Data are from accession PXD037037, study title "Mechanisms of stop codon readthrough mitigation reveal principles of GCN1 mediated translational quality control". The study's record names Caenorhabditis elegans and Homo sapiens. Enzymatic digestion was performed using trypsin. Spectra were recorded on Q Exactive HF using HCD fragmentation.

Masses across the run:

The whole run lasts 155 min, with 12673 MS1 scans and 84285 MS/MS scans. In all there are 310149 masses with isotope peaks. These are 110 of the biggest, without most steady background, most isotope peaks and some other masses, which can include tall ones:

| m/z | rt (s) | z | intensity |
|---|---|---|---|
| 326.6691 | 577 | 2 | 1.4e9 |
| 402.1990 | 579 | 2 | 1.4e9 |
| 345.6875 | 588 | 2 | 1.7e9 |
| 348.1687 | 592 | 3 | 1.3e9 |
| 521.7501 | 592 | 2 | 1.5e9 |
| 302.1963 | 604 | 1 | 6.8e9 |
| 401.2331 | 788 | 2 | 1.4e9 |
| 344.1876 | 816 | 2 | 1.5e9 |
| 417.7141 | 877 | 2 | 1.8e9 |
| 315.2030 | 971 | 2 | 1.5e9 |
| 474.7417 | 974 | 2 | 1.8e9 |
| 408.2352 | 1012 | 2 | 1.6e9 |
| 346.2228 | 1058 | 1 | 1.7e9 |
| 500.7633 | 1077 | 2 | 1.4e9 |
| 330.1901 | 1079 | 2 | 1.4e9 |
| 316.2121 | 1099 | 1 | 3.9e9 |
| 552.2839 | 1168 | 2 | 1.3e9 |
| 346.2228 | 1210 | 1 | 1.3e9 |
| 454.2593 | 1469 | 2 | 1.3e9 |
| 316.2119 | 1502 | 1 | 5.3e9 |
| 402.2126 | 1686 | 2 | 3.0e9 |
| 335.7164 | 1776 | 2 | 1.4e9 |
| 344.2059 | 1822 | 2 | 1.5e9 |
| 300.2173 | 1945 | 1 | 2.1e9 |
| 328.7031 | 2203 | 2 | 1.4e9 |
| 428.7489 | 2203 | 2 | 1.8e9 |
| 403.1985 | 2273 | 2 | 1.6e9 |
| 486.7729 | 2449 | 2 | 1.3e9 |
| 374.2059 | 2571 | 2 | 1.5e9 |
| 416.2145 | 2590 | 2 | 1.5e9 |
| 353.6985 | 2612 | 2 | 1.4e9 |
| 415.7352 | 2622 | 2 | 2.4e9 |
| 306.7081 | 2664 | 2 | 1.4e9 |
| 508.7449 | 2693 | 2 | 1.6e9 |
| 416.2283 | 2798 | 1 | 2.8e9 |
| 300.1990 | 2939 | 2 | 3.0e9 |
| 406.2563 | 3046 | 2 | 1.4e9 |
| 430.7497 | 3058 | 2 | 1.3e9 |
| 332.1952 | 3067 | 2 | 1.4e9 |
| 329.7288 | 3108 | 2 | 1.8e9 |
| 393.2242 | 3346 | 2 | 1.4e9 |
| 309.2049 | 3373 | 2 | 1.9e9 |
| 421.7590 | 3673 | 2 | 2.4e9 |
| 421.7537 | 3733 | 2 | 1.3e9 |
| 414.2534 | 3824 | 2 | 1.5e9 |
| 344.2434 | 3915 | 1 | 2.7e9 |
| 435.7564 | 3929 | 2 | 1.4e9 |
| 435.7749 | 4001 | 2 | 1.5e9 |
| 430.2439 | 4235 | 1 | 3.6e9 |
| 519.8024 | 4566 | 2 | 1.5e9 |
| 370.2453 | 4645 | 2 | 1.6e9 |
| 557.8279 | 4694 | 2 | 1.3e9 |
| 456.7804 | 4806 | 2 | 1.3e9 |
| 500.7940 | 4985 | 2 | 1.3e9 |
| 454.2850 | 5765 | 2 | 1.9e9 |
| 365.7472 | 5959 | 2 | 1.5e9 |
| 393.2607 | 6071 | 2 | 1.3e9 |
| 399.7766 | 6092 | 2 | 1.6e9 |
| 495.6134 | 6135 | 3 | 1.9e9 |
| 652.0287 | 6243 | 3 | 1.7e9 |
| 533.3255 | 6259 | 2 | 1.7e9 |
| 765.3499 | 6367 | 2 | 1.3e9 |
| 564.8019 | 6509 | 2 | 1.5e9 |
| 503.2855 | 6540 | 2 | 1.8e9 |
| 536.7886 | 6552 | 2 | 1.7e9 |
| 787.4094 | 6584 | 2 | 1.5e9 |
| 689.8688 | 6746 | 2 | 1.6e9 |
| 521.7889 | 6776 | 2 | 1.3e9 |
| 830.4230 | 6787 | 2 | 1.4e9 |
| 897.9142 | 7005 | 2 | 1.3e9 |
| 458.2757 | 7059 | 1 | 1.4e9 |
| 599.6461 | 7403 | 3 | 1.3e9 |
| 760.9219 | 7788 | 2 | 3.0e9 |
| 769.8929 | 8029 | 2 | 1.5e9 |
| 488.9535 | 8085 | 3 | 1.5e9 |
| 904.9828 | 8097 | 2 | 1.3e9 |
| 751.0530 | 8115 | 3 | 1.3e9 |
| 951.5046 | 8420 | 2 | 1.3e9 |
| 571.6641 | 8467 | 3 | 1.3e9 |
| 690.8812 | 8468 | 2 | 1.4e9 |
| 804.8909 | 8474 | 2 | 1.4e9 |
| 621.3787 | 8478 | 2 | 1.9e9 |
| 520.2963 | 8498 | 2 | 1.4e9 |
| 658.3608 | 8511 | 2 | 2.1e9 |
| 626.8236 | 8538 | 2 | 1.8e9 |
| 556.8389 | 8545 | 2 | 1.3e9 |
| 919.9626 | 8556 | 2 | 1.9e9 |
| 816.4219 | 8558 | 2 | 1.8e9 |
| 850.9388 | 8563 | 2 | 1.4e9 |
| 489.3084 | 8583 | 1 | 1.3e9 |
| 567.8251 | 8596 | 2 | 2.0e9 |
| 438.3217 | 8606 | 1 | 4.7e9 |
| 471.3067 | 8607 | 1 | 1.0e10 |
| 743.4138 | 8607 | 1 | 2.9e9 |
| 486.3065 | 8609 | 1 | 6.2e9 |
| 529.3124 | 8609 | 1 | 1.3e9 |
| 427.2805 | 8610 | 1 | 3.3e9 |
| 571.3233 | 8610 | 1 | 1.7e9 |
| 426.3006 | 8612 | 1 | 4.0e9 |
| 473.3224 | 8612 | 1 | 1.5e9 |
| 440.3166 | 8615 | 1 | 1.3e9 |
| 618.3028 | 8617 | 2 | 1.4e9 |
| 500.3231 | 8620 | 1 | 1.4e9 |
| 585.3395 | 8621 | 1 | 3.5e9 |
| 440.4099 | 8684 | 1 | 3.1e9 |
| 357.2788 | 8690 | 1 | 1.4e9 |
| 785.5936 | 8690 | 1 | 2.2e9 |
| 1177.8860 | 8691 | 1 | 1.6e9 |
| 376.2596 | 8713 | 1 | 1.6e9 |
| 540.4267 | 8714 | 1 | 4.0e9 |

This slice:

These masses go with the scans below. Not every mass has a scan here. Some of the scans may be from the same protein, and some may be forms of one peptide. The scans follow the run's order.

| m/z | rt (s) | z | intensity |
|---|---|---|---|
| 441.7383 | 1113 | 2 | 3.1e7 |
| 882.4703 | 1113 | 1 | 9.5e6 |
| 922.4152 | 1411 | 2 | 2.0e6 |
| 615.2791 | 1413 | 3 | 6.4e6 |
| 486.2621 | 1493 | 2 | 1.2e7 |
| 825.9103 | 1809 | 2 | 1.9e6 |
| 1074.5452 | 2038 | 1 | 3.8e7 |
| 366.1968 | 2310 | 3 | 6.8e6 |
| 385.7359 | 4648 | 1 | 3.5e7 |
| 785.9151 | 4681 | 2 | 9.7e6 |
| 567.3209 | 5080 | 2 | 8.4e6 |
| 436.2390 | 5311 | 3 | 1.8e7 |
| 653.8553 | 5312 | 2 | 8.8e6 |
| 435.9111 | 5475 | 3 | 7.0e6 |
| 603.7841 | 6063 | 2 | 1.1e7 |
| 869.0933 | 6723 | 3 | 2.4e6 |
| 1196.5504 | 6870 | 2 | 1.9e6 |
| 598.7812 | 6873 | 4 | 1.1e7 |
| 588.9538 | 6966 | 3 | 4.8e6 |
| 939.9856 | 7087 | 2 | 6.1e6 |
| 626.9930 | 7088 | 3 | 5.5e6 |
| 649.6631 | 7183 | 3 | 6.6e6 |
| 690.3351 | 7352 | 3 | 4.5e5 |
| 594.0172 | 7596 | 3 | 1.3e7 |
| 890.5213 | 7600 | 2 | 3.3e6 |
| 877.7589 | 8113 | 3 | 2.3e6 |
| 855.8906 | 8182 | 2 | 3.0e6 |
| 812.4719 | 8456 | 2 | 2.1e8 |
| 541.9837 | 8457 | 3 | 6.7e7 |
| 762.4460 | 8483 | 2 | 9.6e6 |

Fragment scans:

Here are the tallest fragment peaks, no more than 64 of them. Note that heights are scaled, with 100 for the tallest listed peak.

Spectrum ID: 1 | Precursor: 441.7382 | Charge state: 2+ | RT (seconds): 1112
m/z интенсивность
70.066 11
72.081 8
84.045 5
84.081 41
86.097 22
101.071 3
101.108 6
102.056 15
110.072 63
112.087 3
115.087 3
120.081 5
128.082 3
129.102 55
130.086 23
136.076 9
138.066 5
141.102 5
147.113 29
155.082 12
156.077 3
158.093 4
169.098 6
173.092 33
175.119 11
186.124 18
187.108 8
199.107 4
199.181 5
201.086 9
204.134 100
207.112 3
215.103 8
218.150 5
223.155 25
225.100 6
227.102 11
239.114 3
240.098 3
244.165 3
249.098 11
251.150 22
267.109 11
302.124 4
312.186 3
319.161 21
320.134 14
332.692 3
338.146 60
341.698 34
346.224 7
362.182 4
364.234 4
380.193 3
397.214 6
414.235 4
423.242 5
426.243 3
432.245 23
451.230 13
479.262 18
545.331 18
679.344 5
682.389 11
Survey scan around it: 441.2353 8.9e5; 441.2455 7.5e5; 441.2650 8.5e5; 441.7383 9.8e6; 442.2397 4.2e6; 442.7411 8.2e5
Identified fragments:
147.113  y1 +K
204.134  y2 +G
319.161  y3 +D
432.245  y4 +L
545.331  y5 +I
682.389  y6 +H
341.698  y6++
201.086  b2 +AE
338.146  b3 +H
451.230  b4 +I
679.344  b6 +LD
129.102  y1-H2O
130.086  y1-NH3
186.124  y2-H2O
187.108  y2-NH3
414.235  y4-H2O
332.692  y6-H2O++
397.214  y7-H2O++
320.134  b3-H2O
173.092  a2
223.155  int HI-CO
239.114  int EH-CO
249.098  int EH-H2O
251.150  int HI
267.109  int EH
362.182  int EHI-H2O
364.234  int HIL
380.193  int EHI
479.262  int HILD
84.045  imm(E-H2O)
84.081  imm(K-NH3)
86.097  imm(L/I)
101.108  imm(K)
102.056  imm(E)
110.072  imm(H)
Candidate sequences: {"AEHILDGK": "high"}
From: Strictosidine synthase conserved region domain-containing protein (CELE_F57C2.5, O62265)

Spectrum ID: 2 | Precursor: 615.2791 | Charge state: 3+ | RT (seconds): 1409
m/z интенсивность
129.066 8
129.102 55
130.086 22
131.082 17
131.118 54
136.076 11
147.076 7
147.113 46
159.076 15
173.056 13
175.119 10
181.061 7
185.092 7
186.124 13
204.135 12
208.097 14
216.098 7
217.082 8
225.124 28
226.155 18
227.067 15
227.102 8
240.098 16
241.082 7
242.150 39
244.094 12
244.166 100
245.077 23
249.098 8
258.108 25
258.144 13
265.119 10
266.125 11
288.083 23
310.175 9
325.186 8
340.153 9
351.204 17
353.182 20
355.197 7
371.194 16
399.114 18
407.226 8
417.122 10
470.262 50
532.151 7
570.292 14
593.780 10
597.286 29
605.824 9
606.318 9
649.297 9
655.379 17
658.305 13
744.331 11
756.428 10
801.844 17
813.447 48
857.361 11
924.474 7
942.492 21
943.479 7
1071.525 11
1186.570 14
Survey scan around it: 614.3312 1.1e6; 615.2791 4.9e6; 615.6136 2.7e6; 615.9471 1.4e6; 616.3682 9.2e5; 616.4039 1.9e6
Identified fragments:
147.113  y1 +K
244.166  y2 +P
470.262  y4 +PE
655.379  y6 +GK
756.428  y7 +T
813.447  y8 +G
407.226  y8++
942.492  y9 +E
1071.525  y10 +E
1186.570  y11 +D
593.780  y11++
658.305  y12++ +E
744.331  y14++ +GD
801.844  y15++ +D
242.150  b2 +LQ
129.102  y1-H2O
130.086  y1-NH3
226.155  y2-H2O
355.197  y3-H2O
924.474  y9-H2O
649.297  y12-H2O++
857.361  y16-NH3++
225.124  b2-NH3
340.153  b3-NH3
131.082  int GT-CO
159.076  int GT
173.056  int DG
186.124  int GK
216.098  int GTG
217.082  int DE-CO
227.067  int DE-H2O
227.102  int PE
244.094  int QD
245.077  int DE
288.083  int DGD
417.122  int DGDE
Candidate sequences: {"LQDGDEDEEGTGKPEPK": "high"}
From: Uncharacterized protein T20B12.3 (T20B12.3, P41843)

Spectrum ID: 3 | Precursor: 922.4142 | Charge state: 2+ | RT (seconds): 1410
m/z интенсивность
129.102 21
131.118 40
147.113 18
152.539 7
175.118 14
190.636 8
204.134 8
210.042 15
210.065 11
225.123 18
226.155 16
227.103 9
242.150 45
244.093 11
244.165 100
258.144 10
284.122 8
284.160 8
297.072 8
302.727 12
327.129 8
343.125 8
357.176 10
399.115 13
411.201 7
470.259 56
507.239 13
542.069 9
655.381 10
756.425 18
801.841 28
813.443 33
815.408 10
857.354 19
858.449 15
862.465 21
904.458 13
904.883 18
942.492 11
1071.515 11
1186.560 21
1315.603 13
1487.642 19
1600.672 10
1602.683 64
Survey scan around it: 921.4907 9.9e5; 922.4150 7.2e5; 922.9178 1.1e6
The same neutral mass as scan 2, in a different charge state and at about the same time. Recurring here: that scan's y4, y6, y7, y8, y9, y10, y11 and y15++.
Identified fragments:
147.113  y1 +K
244.165  y2 +P
470.259  y4 +PE
655.381  y6 +GK
756.425  y7 +T
813.443  y8 +G
942.492  y9 +E
1071.515  y10 +E
1186.560  y11 +D
1315.603  y12 +E
1487.642  y14 +GD
1602.683  y15 +D
801.841  y15++
242.150  b2 +LQ
357.176  b3 +D
1600.672  b15
129.102  y1-H2O
226.155  y2-H2O
857.354  y16-NH3++
225.123  b2-NH3
227.103  int PE
244.093  int QD
Candidate sequences: {"LQDGDEDEEGTGKPEPK": "high"}
From: Uncharacterized protein T20B12.3 (T20B12.3, P41843)

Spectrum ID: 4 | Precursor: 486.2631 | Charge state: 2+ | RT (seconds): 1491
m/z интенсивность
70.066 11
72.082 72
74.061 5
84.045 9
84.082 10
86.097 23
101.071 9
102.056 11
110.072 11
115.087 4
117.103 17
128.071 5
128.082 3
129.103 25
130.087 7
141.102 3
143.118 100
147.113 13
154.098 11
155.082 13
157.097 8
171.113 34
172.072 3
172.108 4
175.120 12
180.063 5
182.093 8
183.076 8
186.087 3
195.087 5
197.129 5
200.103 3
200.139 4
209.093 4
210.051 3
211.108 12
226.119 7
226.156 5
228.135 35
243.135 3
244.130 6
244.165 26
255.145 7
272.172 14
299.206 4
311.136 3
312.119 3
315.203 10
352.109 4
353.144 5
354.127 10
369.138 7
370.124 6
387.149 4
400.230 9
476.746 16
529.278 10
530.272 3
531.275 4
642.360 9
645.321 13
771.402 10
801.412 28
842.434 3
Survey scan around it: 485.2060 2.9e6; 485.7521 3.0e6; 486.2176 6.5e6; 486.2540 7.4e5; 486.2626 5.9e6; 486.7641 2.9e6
Identified fragments:
147.113  y1 +K
244.165  y2 +P
315.203  y3 +A
531.275  y5 +SE
645.321  y6 +N
801.412  y8 +GV
171.113  b2 +AV
228.135  b3 +G
129.103  y1-H2O
130.087  y1-NH3
226.156  y2-H2O
143.118  a2
200.139  a3
157.097  int VG
70.066  imm(P)
72.082  imm(V)
84.045  imm(E-H2O)
84.082  imm(K-NH3)
102.056  imm(E)
Candidate sequences: {"AVGVNSEAPK": "high"}
From: Uncharacterized protein T20B12.3 (T20B12.3, P41843)

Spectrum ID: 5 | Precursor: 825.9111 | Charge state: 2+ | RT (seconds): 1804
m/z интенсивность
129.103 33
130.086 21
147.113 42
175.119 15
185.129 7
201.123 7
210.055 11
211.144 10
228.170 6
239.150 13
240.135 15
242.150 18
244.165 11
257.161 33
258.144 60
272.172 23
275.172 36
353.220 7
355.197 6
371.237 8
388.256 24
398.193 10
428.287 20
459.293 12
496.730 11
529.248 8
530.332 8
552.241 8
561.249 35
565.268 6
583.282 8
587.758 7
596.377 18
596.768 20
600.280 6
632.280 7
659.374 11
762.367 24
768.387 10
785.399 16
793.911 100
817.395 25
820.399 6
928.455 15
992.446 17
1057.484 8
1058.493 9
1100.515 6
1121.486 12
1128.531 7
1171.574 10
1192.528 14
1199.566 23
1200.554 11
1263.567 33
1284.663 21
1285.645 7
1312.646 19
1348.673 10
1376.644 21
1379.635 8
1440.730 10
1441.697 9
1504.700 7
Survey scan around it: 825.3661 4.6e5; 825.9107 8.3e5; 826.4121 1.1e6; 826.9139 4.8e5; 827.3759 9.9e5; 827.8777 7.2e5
Identified fragments:
147.113  y1 +K
275.172  y2 +Q
388.256  y3 +L
459.293  y4 +A
530.332  y5 +A
659.374  y6 +E
371.237  b3 +RLT
820.399  b7
992.446  b9 +GD
496.730  b9++
1121.486  b10 +E
561.249  b10++
1192.528  b11 +A
596.768  b11++
1263.567  b12 +A
632.280  b12++
1376.644  b13 +L
1504.700  b14 +Q
129.103  y1-H2O
130.086  y1-NH3
257.161  y2-H2O
258.144  y2-NH3
928.455  b9-CH4SO
552.241  b10-H2O++
1128.531  b11-CH4SO
587.758  b11-H2O++
1199.566  b12-CH4SO
1312.646  b13-CH4SO
793.911  p-CH4SO++
817.395  p-NH3++
185.129  int AL
242.150  int LQ
Candidate sequences: {"RLTSM(ox)SQGDEAALQK": "high"}
From: Mitochondrial import inner membrane translocase subunit Tim10 (tin-10, Q9Y0V6)

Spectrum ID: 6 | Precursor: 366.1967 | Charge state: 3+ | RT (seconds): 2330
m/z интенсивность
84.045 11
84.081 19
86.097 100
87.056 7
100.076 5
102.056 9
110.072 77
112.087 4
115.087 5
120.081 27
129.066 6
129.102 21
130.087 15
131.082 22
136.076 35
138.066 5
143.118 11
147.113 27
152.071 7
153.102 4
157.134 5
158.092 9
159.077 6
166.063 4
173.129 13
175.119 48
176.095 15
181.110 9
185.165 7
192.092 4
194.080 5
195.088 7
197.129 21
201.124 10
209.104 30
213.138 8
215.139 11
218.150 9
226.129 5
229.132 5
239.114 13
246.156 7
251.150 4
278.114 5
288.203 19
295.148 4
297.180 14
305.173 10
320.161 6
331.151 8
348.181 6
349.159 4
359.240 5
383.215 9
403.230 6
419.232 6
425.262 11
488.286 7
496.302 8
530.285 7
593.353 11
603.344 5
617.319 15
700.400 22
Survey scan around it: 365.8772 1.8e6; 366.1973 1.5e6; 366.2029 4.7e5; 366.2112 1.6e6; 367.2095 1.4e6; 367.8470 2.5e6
Identified fragments:
175.119  y1 +R
403.230  y3 +LD
603.344  y5 +SL
700.400  y6 +P
419.232  y7++ +H
159.077  b2 +SA
158.092  y1-NH3
131.082  a2
86.097  imm(L/I)
110.072  imm(H)
112.087  imm(R-NH3)
Candidate sequences: {"SATHPSLLDR": "high"}
From: Strictosidine synthase conserved region domain-containing protein (CELE_F57C2.5, O62265)

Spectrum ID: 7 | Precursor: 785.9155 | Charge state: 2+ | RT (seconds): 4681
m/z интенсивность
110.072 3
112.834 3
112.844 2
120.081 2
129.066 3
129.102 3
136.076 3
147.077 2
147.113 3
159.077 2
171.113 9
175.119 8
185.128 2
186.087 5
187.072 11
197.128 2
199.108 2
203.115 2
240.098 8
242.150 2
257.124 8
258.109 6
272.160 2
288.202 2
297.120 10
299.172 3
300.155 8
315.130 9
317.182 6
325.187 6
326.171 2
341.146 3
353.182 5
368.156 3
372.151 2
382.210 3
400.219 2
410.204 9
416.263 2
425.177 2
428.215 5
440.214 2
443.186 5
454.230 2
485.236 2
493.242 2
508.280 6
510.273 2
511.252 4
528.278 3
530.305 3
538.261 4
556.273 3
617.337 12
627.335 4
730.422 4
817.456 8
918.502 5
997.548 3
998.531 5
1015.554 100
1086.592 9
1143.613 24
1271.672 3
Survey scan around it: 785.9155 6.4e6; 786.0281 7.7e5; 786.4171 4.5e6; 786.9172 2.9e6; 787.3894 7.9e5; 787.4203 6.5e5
Identified fragments:
175.119  y1 +R
288.202  y2 +L
416.263  y3 +Q
530.305  y4 +N
617.337  y5 +S
730.422  y6 +I
817.456  y7 +S
918.502  y8 +T
1015.554  y9 +P
508.280  y9++
1086.592  y10 +A
1143.613  y11 +G
1271.672  y12 +Q
171.113  b2 +LG
300.155  b3 +E
428.215  b4 +Q
485.236  b5 +G
556.273  b6 +A
997.548  y9-H2O
998.531  y9-NH3
627.335  y12-H2O++
410.204  b4-H2O
538.261  b6-H2O
272.160  a3
400.219  a4
528.278  a6
129.066  int GA
159.077  int GE-CO
186.087  int QG
187.072  int GE
199.108  int PT
240.098  int EQ-H2O
242.150  int QL
257.124  int QGA
258.109  int EQ
297.120  int GEQ-H2O
315.130  int GEQ
372.151  int GEQG
Candidate sequences: {"LGEQGAPTSISNQLR": "high"}
From: Eukaryotic translation initiation factor 6 (eif-6, O62106)

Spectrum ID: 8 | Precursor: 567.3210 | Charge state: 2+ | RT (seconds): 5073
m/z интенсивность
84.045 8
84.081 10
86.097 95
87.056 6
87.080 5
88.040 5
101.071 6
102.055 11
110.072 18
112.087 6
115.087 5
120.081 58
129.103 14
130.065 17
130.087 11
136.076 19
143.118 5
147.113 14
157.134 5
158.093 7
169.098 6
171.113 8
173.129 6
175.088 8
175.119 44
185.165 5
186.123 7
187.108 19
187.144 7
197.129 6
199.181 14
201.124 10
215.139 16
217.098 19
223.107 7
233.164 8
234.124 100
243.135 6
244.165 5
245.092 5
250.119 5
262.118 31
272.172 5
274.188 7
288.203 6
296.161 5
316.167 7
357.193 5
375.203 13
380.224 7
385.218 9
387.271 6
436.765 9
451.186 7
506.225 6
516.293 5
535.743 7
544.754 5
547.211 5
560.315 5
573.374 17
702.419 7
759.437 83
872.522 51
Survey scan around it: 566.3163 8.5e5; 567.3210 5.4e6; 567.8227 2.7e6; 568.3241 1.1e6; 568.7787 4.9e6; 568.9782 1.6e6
Identified fragments:
175.119  y1 +R
274.188  y2 +V
387.271  y3 +I
573.374  y4 +K(cm)
702.419  y5 +E
759.437  y6 +G
380.224  y6++
872.522  y7 +L
436.765  y7++
262.118  b2 +NF
375.203  b3 +L
158.093  y1-NH3
245.092  b2-NH3
357.193  b3-H2O
87.056  a1
234.124  a2
143.118  int LG-CO
171.113  int LG
84.045  imm(E-H2O)
86.097  imm(L/I)
102.055  imm(E)
112.087  imm(R-NH3)
120.081  imm(F)
Candidate sequences: {"NFLGEK(cm)IVR": "medium"}
From: Large ribosomal subunit protein uL6 (rpl-9, Q95Y90), if the peptide is right

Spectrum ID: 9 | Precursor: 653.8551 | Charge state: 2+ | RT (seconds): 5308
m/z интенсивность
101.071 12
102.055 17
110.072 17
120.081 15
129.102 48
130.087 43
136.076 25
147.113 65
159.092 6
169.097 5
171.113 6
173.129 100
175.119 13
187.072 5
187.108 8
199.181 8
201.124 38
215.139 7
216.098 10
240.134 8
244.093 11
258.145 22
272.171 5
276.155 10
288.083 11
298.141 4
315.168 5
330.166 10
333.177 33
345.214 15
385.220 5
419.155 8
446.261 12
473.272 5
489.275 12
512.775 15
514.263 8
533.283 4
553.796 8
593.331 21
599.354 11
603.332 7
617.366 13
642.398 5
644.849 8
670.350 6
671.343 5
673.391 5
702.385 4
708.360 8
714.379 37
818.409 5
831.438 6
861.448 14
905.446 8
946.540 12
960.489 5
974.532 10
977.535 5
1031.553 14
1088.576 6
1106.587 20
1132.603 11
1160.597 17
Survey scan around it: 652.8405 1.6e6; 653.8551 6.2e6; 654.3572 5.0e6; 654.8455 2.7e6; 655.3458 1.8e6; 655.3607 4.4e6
Identified fragments:
147.113  y1 +K
276.155  y2 +E
333.177  y3 +G
446.261  y4 +L
593.331  y5 +F
708.360  y6 +N(deam)
977.535  y8 +IR
489.275  y8++
1106.587  y9 +E
553.796  y9++
603.332  y10++ +V
201.124  b2 +TV
330.166  b3 +E
599.354  b5 +IR
714.379  b6 +N(deam)
861.448  b7 +F
974.532  b8 +L
1031.553  b9 +G
1160.597  b10 +E
129.102  y1-H2O
130.087  y1-NH3
258.145  y2-H2O
315.168  y3-H2O
1088.576  y9-H2O
173.129  a2
946.540  a8
1132.603  a10
644.849  p-H2O++
171.113  int LG
187.072  int GE
385.220  int IRN(deam)
514.263  int EIRN(deam)
102.055  imm(E)
120.081  imm(F)
Candidate sequences: {"TVEIRN(deam)FLGEK": "high"}
From: Large ribosomal subunit protein uL6 (rpl-9, Q95Y90)

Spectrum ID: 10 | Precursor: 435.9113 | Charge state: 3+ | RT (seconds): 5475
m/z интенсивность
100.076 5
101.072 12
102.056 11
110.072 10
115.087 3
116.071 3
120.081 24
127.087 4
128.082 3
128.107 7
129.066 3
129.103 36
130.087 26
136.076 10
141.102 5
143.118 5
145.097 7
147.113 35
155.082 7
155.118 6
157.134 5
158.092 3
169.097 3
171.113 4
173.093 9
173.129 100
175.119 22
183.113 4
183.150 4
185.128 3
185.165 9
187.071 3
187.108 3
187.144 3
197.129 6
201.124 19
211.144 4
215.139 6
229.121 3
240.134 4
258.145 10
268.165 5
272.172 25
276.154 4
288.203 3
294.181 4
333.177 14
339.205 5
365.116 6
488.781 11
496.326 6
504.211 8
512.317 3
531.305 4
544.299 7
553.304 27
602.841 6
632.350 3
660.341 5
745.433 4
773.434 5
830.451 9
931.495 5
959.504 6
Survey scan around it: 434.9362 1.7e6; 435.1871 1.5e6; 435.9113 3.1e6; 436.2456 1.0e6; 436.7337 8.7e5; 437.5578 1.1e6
Against scan 9, this peptide measures about 0.98 Da lighter. Shared peaks include that scan's b2, y1, y2 and y3. Shifted by that mass, divided by the ion's charge: that scan's y8++ to 488.781, y9++ to 553.304, y10++ to 602.841.
Identified fragments:
147.113  y1 +K
276.154  y2 +E
333.177  y3 +G
488.781  y8++
553.304  y9++ +E
602.841  y10++ +V
201.124  b2 +TV
129.103  y1-H2O
130.087  y1-NH3
258.145  y2-H2O
544.299  y9-H2O++
183.113  b2-H2O
173.129  a2
143.118  int LG-CO
171.113  int LG
187.071  int GE
229.121  int VE
531.305  int IRNF
102.056  imm(E)
120.081  imm(F)
Candidate sequences: {"TVEIRNFLGEK": "high"}
From: Large ribosomal subunit protein uL6 (rpl-9, Q95Y90)

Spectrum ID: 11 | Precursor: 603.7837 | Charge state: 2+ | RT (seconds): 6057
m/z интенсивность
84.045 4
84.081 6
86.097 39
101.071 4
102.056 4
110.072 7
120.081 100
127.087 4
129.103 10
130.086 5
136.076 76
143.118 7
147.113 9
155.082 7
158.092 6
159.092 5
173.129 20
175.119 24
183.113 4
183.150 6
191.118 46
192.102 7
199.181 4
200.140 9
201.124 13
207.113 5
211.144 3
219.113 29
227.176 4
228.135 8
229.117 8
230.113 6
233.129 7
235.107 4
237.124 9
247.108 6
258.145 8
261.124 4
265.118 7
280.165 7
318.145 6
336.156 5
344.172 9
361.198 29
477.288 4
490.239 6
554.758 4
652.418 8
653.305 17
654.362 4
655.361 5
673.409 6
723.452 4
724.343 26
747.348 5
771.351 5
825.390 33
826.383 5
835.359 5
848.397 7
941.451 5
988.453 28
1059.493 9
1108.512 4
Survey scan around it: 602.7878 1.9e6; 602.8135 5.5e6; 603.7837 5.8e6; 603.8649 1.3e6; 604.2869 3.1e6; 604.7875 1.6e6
Identified fragments:
175.119  y1 +R
361.198  y2 +W
490.239  y3 +E
653.305  y4 +Y
724.343  y5 +A
825.390  y6 +T
988.453  y7 +Y
1059.493  y8 +A
219.113  b2 +FA
158.092  y1-NH3
344.172  y2-NH3
191.118  a2
207.113  int AY-CO
235.107  int AY
237.124  int YT-CO
247.108  int YT-H2O
265.118  int YT
318.145  int AYT-H2O
336.156  int AYT
84.045  imm(E-H2O)
102.056  imm(E)
120.081  imm(F)
136.076  imm(Y)
159.092  imm(W)
Candidate sequences: {"FAYTAYEWR": "high"}
From: Uncharacterized protein (C46G7.2, O02141)

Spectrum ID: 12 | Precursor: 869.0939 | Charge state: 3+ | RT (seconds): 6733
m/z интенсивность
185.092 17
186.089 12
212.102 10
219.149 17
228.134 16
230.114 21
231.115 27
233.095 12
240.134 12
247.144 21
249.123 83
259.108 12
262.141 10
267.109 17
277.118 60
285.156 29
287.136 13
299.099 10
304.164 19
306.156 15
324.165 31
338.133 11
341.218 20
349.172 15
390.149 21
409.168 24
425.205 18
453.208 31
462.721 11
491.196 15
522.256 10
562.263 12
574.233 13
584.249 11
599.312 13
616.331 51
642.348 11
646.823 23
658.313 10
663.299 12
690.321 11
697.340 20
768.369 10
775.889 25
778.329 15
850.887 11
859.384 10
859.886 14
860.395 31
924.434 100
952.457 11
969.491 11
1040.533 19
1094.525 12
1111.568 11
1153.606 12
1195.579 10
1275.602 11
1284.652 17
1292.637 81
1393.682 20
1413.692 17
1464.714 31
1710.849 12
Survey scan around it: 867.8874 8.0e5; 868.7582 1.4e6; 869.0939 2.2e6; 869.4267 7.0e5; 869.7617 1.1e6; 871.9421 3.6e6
Identified fragments:
262.141  y2 +DK
425.205  y3 +Y
562.263  y4 +H
690.321  y5 +Q
924.434  y7 +PH
462.721  y7++
1094.525  y9 +GI
1195.579  y10 +T
1292.637  y11 +P
646.823  y11++
1393.682  y12 +T
697.340  y12++
1464.714  y13 +A
1710.849  y15 +FV
277.118  b2 +EF
1275.602  y11-NH3
259.108  b2-H2O
390.149  b3-H2O
491.196  b4-H2O
249.123  a2
186.089  int QG
212.102  int TQ-H2O
219.149  int VF-CO
230.114  int TQ
233.095  int MT
247.144  int VF
285.156  int QGV
287.136  int TQG
304.164  int GVF
663.299  int PHQHY
778.329  int PHQHYD
Candidate sequences: {"EFMTTQGVFVATPTGIPHQHYDK as its M+1 isotope": "high"}
From: Uncharacterized protein (C46G7.2, O02141)

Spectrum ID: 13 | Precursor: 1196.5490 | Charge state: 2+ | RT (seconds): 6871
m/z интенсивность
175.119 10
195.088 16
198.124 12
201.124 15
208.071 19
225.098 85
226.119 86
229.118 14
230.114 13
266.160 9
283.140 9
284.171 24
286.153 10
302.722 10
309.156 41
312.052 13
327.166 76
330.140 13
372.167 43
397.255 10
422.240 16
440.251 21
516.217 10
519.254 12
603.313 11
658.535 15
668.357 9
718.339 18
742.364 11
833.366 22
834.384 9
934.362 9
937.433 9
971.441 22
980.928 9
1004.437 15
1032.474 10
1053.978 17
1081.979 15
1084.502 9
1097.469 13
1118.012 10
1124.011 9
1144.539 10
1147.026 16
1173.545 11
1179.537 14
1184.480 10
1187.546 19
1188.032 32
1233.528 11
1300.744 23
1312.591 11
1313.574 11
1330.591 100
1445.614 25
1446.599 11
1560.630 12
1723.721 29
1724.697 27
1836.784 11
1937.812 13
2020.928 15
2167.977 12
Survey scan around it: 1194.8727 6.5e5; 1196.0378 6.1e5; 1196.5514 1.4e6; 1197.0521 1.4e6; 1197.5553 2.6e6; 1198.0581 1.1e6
Identified fragments:
284.171  y2 +HK
397.255  y3 +L
742.364  y6 +ETD
971.441  y8 +ND
1233.528  y10 +FD
1330.591  y11 +P
1445.614  y12 +D
1560.630  y13 +D
1723.721  y14 +Y
1836.784  y15 +L
1937.812  y16 +T
1081.979  y18++ +PQ
229.118  b2 +EV
668.357  b6
266.160  y2-H2O
1312.591  y11-H2O
1313.574  y11-NH3
201.124  a2
309.156  int PQT-H2O
327.166  int PQT
440.251  int PQTL
603.313  int PQTLY
718.339  int PQTLYD
Candidate sequences: {"EVPQTLYDDPFDNDETDLHK as its M+1 isotope": "fairly high"}
From: Uncharacterized protein T20B12.3 (T20B12.3, P41843)

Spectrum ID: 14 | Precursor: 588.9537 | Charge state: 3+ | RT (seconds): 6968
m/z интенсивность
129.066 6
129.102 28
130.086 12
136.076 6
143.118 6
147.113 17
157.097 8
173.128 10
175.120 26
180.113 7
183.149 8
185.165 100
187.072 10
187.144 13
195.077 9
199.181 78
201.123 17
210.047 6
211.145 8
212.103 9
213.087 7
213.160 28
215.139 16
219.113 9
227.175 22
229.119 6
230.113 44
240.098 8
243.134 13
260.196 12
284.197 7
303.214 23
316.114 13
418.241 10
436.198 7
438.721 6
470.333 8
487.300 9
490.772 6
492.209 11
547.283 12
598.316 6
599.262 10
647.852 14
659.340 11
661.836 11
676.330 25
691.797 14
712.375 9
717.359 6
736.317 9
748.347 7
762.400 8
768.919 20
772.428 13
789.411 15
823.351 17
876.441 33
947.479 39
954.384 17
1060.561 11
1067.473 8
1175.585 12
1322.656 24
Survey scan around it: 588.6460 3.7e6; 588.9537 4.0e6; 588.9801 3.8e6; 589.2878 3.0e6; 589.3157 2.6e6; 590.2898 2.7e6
Identified fragments:
175.120  y1 +R
436.198  y3 +TC(cam)
599.262  y4 +Y
736.317  y5 +H
823.351  y6 +S
954.384  y7 +M
1067.473  y8 +L
691.797  y11++ +GEE
227.175  b2 +IL
284.197  b3 +G
199.181  a2
316.114  int GEE
136.076  imm(Y)
Candidate sequences: {"ILGVGEELMSHYTC(cam)R": "high"}
From: Kinetochore-associated protein rod-1 (rod-1, Q20849)
Probably co-isolated: VLTQFDIASLEEDRK/3 at m/z 588.65, with y1 147.113, b2 213.160, y2 303.214, y3 418.241, y4 547.283, y5 676.330, y6 789.411, y7 876.441, y8 947.479, y9 1060.561, y10 1175.585, y11 1322.656

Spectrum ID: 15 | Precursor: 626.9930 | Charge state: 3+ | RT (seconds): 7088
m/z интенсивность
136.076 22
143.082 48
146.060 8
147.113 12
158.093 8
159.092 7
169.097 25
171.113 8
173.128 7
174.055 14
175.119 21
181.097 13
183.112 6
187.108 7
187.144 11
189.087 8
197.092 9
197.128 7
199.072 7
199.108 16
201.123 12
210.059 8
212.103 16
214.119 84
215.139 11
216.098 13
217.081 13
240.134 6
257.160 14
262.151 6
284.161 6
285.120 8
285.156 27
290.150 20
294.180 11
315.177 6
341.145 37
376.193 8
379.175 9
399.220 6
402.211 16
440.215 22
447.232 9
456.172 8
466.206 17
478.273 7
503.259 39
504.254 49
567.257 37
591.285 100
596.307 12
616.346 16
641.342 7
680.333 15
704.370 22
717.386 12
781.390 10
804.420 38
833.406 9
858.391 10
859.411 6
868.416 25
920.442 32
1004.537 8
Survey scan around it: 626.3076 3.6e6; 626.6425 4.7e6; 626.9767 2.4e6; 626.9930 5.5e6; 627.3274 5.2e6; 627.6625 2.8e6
Identified fragments:
175.119  y1 +R
379.175  y3 +GM(ox)
466.206  y4 +S
567.257  y5 +T
680.333  y6 +L
781.390  y7 +T
868.416  y8 +S
143.082  b2 +AA
214.119  b3 +A
285.156  b4 +A
158.093  y1-NH3
315.177  y3-CH4SO
402.211  y4-CH4SO
503.259  y5-CH4SO
616.346  y6-CH4SO
717.386  y7-CH4SO
804.420  y8-CH4SO
1004.537  y10-CH4SO
257.160  a4
240.134  int AAP
Candidate sequences: {"AAAAPTISQSISTLTSGM(ox)R": "high"}
From: Sigma non-opioid intracellular receptor 1 (CELE_W08F4.3, O02109)

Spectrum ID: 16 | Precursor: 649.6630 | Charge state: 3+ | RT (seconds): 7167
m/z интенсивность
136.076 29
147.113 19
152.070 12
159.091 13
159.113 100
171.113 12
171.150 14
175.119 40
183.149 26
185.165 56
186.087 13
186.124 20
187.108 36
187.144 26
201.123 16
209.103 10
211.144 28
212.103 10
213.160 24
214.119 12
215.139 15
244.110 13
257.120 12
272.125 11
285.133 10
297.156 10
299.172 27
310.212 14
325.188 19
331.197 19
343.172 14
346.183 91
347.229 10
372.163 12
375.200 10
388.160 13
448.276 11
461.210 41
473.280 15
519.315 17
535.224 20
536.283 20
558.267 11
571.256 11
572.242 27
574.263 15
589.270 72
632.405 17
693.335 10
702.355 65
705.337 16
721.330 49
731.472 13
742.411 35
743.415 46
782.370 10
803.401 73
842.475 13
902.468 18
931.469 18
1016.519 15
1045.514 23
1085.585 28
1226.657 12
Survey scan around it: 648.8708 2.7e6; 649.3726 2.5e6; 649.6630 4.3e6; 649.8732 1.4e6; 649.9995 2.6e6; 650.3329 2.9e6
Identified fragments:
175.119  y1 +R
346.183  y3 +GN
461.210  y4 +D
589.270  y5 +Q
702.355  y6 +L
803.401  y7 +T
902.468  y8 +V
1016.519  y9 +N
1226.657  y11 +PI
187.108  b2 +SV
574.263  b5 +YAH(ox)
721.330  b6 +F
931.469  b8 +PI
1045.514  b9 +N
571.256  y5-H2O
572.242  y5-NH3
159.113  a2
693.335  a6
183.149  int PI-CO
186.124  int NV-CO
187.144  int TL-CO
201.123  int VT
211.144  int PI
214.119  int NV
215.139  int TL
325.188  int PIN
388.160  int YAH(ox)
136.076  imm(Y)
Candidate sequences: {"SVYAH(ox)FPINVTLQDGNR": "low", "SVYAHFP(ox)INVTLQDGNR": "very low"}
The peaks do not settle the modification site.
From: Large ribosomal subunit protein uL6 (rpl-9, Q95Y90), if the peptide is right

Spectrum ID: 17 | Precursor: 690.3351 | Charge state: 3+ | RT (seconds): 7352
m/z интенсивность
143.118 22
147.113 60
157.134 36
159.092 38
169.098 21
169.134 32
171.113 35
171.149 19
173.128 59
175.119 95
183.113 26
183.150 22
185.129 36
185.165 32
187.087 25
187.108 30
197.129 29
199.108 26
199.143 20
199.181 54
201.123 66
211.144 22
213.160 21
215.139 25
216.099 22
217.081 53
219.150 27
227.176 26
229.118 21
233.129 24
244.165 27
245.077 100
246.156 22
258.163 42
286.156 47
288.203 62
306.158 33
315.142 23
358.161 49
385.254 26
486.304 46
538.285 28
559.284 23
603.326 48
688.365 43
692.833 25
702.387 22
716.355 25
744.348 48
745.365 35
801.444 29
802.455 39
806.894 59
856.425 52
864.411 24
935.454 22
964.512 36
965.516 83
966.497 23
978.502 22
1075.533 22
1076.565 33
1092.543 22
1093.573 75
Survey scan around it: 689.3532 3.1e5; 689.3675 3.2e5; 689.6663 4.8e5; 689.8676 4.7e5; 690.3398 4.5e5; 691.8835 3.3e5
Identified fragments:
175.119  y1 +R
246.156  y2 +A
603.326  y6
702.387  y7 +V
692.833  y13++
806.894  y15++ +VE
856.425  y16++ +V
245.077  b2 +DE
358.161  b3 +I
538.285  b5-H2O
217.081  a2
Candidate sequences: {"DEIVVEGNDVQFVSQAAAR plus a sodium ion in place of a proton (+21.982 Da), site not determined": "fairly high"}
From: Large ribosomal subunit protein uL6 (rpl-9, Q95Y90)

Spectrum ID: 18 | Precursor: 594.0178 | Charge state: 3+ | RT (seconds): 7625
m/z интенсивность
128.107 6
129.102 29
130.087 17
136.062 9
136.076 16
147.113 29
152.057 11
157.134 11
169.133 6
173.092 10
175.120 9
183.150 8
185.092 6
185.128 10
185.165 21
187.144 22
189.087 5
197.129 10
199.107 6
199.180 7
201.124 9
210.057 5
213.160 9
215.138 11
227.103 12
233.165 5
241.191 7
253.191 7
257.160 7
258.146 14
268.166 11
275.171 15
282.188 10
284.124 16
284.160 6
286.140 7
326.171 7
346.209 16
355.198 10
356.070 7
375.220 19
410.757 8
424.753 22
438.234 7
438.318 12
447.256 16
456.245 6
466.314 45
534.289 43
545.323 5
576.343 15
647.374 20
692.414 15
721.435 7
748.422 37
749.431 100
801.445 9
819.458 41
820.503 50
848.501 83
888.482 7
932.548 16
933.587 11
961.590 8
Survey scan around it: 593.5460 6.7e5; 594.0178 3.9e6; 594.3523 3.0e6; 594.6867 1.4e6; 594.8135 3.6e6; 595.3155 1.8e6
Identified fragments:
147.113  y1 +K
275.171  y2 +Q
346.209  y3 +A
447.256  y4 +T
534.289  y5 +S
647.374  y6 +I
748.422  y7 +T
819.458  y8 +A
932.548  y9 +I
466.314  b4
282.188  b5++ +P
692.414  b6 +E
749.431  b7 +G
375.220  b7++
848.501  b8 +V
424.753  b8++
961.590  b9 +I
129.102  y1-H2O
130.087  y1-NH3
257.160  y2-H2O
258.146  y2-NH3
801.445  y8-H2O
438.318  a4
721.435  a7
820.503  a8
933.587  a9
157.134  int IA-CO
169.133  int VP-CO
173.092  int AT
185.128  int IA
185.165  int VI-CO
187.144  int TI-CO
189.087  int ST
197.129  int VP
199.107  int PE-CO
201.124  int IS
213.160  int VI
215.138  int TI
227.103  int PE
284.124  int PEG
286.140  int EGV
Candidate sequences: {"RVPLPEGVIATISTAQK": "high"}
From: Large ribosomal subunit protein uL6 (rpl-9, Q95Y90)

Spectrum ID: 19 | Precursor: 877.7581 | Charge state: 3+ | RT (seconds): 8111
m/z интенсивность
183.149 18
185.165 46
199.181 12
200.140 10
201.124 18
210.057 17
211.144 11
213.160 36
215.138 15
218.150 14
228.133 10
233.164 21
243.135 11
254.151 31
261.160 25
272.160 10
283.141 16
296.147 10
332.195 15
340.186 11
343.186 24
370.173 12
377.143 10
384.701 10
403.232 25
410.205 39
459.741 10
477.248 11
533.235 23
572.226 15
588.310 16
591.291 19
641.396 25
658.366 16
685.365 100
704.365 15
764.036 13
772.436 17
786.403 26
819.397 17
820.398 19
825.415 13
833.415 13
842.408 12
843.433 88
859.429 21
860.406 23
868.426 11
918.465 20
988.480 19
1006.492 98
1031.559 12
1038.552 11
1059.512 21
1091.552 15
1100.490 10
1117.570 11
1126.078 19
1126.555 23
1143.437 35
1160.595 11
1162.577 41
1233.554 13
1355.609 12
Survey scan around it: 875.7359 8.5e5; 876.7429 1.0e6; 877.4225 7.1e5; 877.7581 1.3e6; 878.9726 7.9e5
Identified fragments:
403.232  y3 +VER
588.310  y5 +GQ
685.365  y6 +P
343.186  y6++
786.403  y7 +T
843.433  y8 +G
1006.492  y9 +Y
1162.577  y11 +GV
213.160  b2 +LV
1355.609  b12
384.701  y7-H2O++
825.415  y8-H2O
988.480  y9-H2O
185.165  a2
200.140  int QV-CO
228.133  int QV
283.141  int PGQ
377.143  int FND
Candidate sequences: {"LVP(ox)GTNYSMFNDLGVYGTPGQVER as its M+1 isotope": "low", "LVPGTNYSM(ox)FNDLGVYGTPGQVER as its M+1 isotope": "very low"}
The peaks do not settle the modification site.
From: Delta(24)-sterol reductase (CELE_Y7A5A.1, Q9XVZ2)

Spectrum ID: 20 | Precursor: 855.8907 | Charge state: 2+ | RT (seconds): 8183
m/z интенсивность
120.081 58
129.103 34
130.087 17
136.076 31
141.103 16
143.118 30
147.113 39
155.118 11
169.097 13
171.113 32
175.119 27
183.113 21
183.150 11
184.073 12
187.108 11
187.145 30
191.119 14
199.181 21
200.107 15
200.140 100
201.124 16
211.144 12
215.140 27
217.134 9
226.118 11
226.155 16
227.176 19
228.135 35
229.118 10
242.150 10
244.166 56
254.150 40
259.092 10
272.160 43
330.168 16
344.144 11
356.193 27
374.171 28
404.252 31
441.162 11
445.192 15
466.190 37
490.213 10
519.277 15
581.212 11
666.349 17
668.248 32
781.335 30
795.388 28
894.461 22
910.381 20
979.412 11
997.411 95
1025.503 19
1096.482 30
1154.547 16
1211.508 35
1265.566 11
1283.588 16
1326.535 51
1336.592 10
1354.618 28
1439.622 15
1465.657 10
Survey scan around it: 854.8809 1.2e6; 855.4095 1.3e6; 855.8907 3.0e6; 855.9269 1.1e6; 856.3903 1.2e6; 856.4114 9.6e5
Identified fragments:
175.119  y1 +R
466.190  y3 +MC(cam)
581.212  y4 +D
668.248  y5 +S
781.335  y6 +L
910.381  y7 +E
997.411  y8 +S
1096.482  y9 +V
1211.508  y10 +D
1326.535  y11 +D
1439.622  y12 +L
171.113  b2 +GL
272.160  b3 +T
979.412  y8-H2O
254.150  b3-H2O
1025.503  b10-H2O
143.118  a2
244.166  a3
330.168  int TLD
344.144  int LDD
445.192  int TLDD
Candidate sequences: {"GLTLDDVSELSDMC(cam)R": "high"}
From: Putative 1-acyl-sn-glycerol-3-phosphate acyltransferase acl-2 (acl-2, Q22267)
Probably co-isolated: NIQAEEMVEFDSGIK/2 at m/z 855.41, with y1 147.113, b2 228.135, b3 356.193, y4 404.252, y5 519.277, y6 666.349, y7 795.388, y8 894.461, y10 1154.547, y11 1283.588, y12 1354.618

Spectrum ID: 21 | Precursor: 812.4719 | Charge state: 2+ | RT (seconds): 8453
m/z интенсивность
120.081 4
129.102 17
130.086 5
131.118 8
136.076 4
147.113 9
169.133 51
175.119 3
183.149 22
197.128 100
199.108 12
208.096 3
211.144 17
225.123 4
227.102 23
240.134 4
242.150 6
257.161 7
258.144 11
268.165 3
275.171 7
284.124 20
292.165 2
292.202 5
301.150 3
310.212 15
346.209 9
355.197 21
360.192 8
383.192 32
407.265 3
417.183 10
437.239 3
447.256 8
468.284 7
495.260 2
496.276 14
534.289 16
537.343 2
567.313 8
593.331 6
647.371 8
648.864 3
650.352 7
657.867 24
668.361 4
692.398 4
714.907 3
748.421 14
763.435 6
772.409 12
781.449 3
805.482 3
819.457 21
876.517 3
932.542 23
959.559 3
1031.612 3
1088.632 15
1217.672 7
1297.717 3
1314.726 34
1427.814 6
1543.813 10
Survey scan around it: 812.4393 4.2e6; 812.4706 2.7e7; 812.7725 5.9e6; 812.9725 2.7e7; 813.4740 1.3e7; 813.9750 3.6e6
Relative to scan 18, this peptide measures about 156.10 Da lighter. Shared peaks include that scan's y2, y3, y4, y5, y6, y7, y8 and y9. Moved by the same mass: scan 18's b4 to 310.212 (b3 here), b7 to 593.331 (b6 here), b8 to 692.398 (b7 here), b9 to 805.482 (b8 here).
Identified fragments:
147.113  y1 +K
275.171  y2 +Q
346.209  y3 +A
447.256  y4 +T
534.289  y5 +S
647.371  y6 +I
748.421  y7 +T
819.457  y8 +A
932.542  y9 +I
1031.612  y10 +V
1088.632  y11 +G
1217.672  y12 +E
1314.726  y13 +P
657.867  y13++
1427.814  y14 +L
197.128  b2 +VP
310.212  b3 +L
407.265  b4 +P
593.331  b6 +EG
692.398  b7 +V
805.482  b8 +I
876.517  b9 +A
129.102  y1-H2O
130.086  y1-NH3
257.161  y2-H2O
258.144  y2-NH3
648.864  y13-H2O++
292.202  b3-H2O
959.559  b10-H2O
169.133  a2
183.149  int PL-CO
199.108  int PE-CO
211.144  int PL
227.102  int PE
284.124  int PEG
301.150  int TAQ
383.192  int PEGV
437.239  int PLPE
496.276  int PEGVI
567.313  int PEGVIA
Candidate sequences: {"VPLPEGVIATISTAQK": "high"}
From: Large ribosomal subunit protein uL6 (rpl-9, Q95Y90)

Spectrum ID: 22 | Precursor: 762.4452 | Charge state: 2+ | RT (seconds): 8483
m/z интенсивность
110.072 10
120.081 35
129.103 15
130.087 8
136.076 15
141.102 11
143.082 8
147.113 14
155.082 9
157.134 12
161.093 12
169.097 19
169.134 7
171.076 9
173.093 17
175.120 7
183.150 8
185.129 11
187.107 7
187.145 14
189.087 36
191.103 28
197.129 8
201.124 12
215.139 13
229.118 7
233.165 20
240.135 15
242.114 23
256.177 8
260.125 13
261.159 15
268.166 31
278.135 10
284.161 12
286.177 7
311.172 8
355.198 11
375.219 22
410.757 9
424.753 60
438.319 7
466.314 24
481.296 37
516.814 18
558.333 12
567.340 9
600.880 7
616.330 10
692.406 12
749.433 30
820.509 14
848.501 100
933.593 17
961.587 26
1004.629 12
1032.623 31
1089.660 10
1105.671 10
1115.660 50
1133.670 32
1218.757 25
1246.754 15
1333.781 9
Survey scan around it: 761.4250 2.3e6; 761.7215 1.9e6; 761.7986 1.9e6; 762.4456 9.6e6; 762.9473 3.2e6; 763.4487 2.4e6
Compared with scan 18, this peptide measures about 256.16 Da lighter. The peaks in common include scan 18's b4, b6, b7, b7++, b8, b8++ and b9. Moved by the same mass: that scan's y4 to 191.103 (y2 here), y5 to 278.135 (y3 here).
Identified fragments:
191.103  y2 +TA
278.135  y3 +S
256.177  b2 +RV
466.314  b4 +PL
692.406  b6 +PE
749.433  b7 +G
375.219  b7++
848.501  b8 +V
424.753  b8++
961.587  b9 +I
481.296  b9++
1032.623  b10 +A
516.814  b10++
1133.670  b11 +T
567.340  b11++
1246.754  b12 +I
1333.781  b13 +S
173.093  y2-H2O
260.125  y3-H2O
1115.660  b11-H2O
558.333  b11-H2O++
438.319  a4
820.509  a8
933.593  a9
1004.629  a10
1105.671  a11
1218.757  a12
157.134  int IA-CO
161.093  int ST-CO
169.134  int VP-CO
171.076  int ST-H2O
185.129  int IA
187.145  int TI-CO
189.087  int ST
197.129  int VP
201.124  int IS
215.139  int TI
268.166  int IAT-H2O
286.177  int IAT
Candidate sequences: {"RVPLPEGVIATISTA": "high"}
From: Large ribosomal subunit protein uL6 (rpl-9, Q95Y90)

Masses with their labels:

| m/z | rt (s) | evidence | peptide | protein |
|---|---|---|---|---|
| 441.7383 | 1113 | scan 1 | AEHILDGK | Strictosidine synthase conserved region domain-containing protein (O62265) |
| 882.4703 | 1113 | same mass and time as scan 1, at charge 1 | AEHILDGK | Strictosidine synthase conserved region domain-containing protein (O62265) |
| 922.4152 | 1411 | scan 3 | LQDGDEDEEGTGKPEPK | T20B12.3 |
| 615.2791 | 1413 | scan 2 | LQDGDEDEEGTGKPEPK | T20B12.3 |
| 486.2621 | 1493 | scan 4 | AVGVNSEAPK | T20B12.3 |
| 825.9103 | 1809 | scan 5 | RLTSM(ox)SQGDEAALQK | tin-10 |
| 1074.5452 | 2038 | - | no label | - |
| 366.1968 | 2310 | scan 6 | SATHPSLLDR | Strictosidine synthase conserved region domain-containing protein (O62265) |
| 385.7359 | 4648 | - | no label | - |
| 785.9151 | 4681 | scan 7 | LGEQGAPTSISNQLR | eif-6 |
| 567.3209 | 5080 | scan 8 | NFLGEK(cm)IVR (uncertain) | rpl-9, if the peptide is right |
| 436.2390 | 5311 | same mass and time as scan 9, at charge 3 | TVEIRN(deam)FLGEK | rpl-9 |
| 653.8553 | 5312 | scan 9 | TVEIRN(deam)FLGEK | rpl-9 |
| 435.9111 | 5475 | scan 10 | TVEIRNFLGEK | rpl-9 |
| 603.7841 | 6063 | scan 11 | FAYTAYEWR | C46G7.2 |
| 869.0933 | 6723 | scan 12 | EFMTTQGVFVATPTGIPHQHYDK as its M+1 isotope | C46G7.2 |
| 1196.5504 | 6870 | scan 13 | EVPQTLYDDPFDNDETDLHK as its M+1 isotope | T20B12.3 |
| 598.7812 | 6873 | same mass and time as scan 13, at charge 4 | EVPQTLYDDPFDNDETDLHK as its M+1 isotope | T20B12.3 |
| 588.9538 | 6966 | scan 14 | ILGVGEELMSHYTC(cam)R | rod-1 |
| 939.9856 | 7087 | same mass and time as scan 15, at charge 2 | AAAAPTISQSISTLTSGM(ox)R | Sigma non-opioid intracellular receptor 1 (O02109) |
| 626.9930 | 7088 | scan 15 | AAAAPTISQSISTLTSGM(ox)R | Sigma non-opioid intracellular receptor 1 (O02109) |
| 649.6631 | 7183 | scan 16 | SVYAH(ox)FPINVTLQDGNR (uncertain) | rpl-9, if the peptide is right |
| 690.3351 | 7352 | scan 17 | DEIVVEGNDVQFVSQAAAR + a sodium ion in place of a proton (+21.982 Da) (site open) | rpl-9 |
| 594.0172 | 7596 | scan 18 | RVPLPEGVIATISTAQK | rpl-9 |
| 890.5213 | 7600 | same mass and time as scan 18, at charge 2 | RVPLPEGVIATISTAQK | rpl-9 |
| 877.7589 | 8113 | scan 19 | LVP(ox)GTNYSMFNDLGVYGTPGQVER as its M+1 isotope (site uncertain) | Delta(24)-sterol reductase (Q9XVZ2) |
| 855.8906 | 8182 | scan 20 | GLTLDDVSELSDMC(cam)R | acl-2 |
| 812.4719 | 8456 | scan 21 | VPLPEGVIATISTAQK | rpl-9 |
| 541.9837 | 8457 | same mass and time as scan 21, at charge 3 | VPLPEGVIATISTAQK | rpl-9 |
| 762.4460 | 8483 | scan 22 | RVPLPEGVIATISTA | rpl-9 |

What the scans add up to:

- Scans 1 and 6: 2 peptides of Strictosidine synthase conserved region domain-containing protein (CELE_F57C2.5, O62265). These scans cover residues 59-66 and 299-308 of its 391 residues.
- Scans 2, 3, 4 and 13: 3 peptides of Uncharacterized protein T20B12.3 (T20B12.3, P41843). These scans cover residues 350-369, 439-455 and 477-486 of its 504 residues.
- Scans 9, 10, 17, 18, 21 and 22: 5 peptides of Large ribosomal subunit protein uL6 (rpl-9, Q95Y90). These scans cover residues 109-119 and 123-158 of its 189 residues. Scans 8 and 16 may belong here too.
- Scans 11 and 12: 2 peptides of Uncharacterized protein (C46G7.2, O02141). These scans cover residues 195-203 and 213-235 of its 250 residues.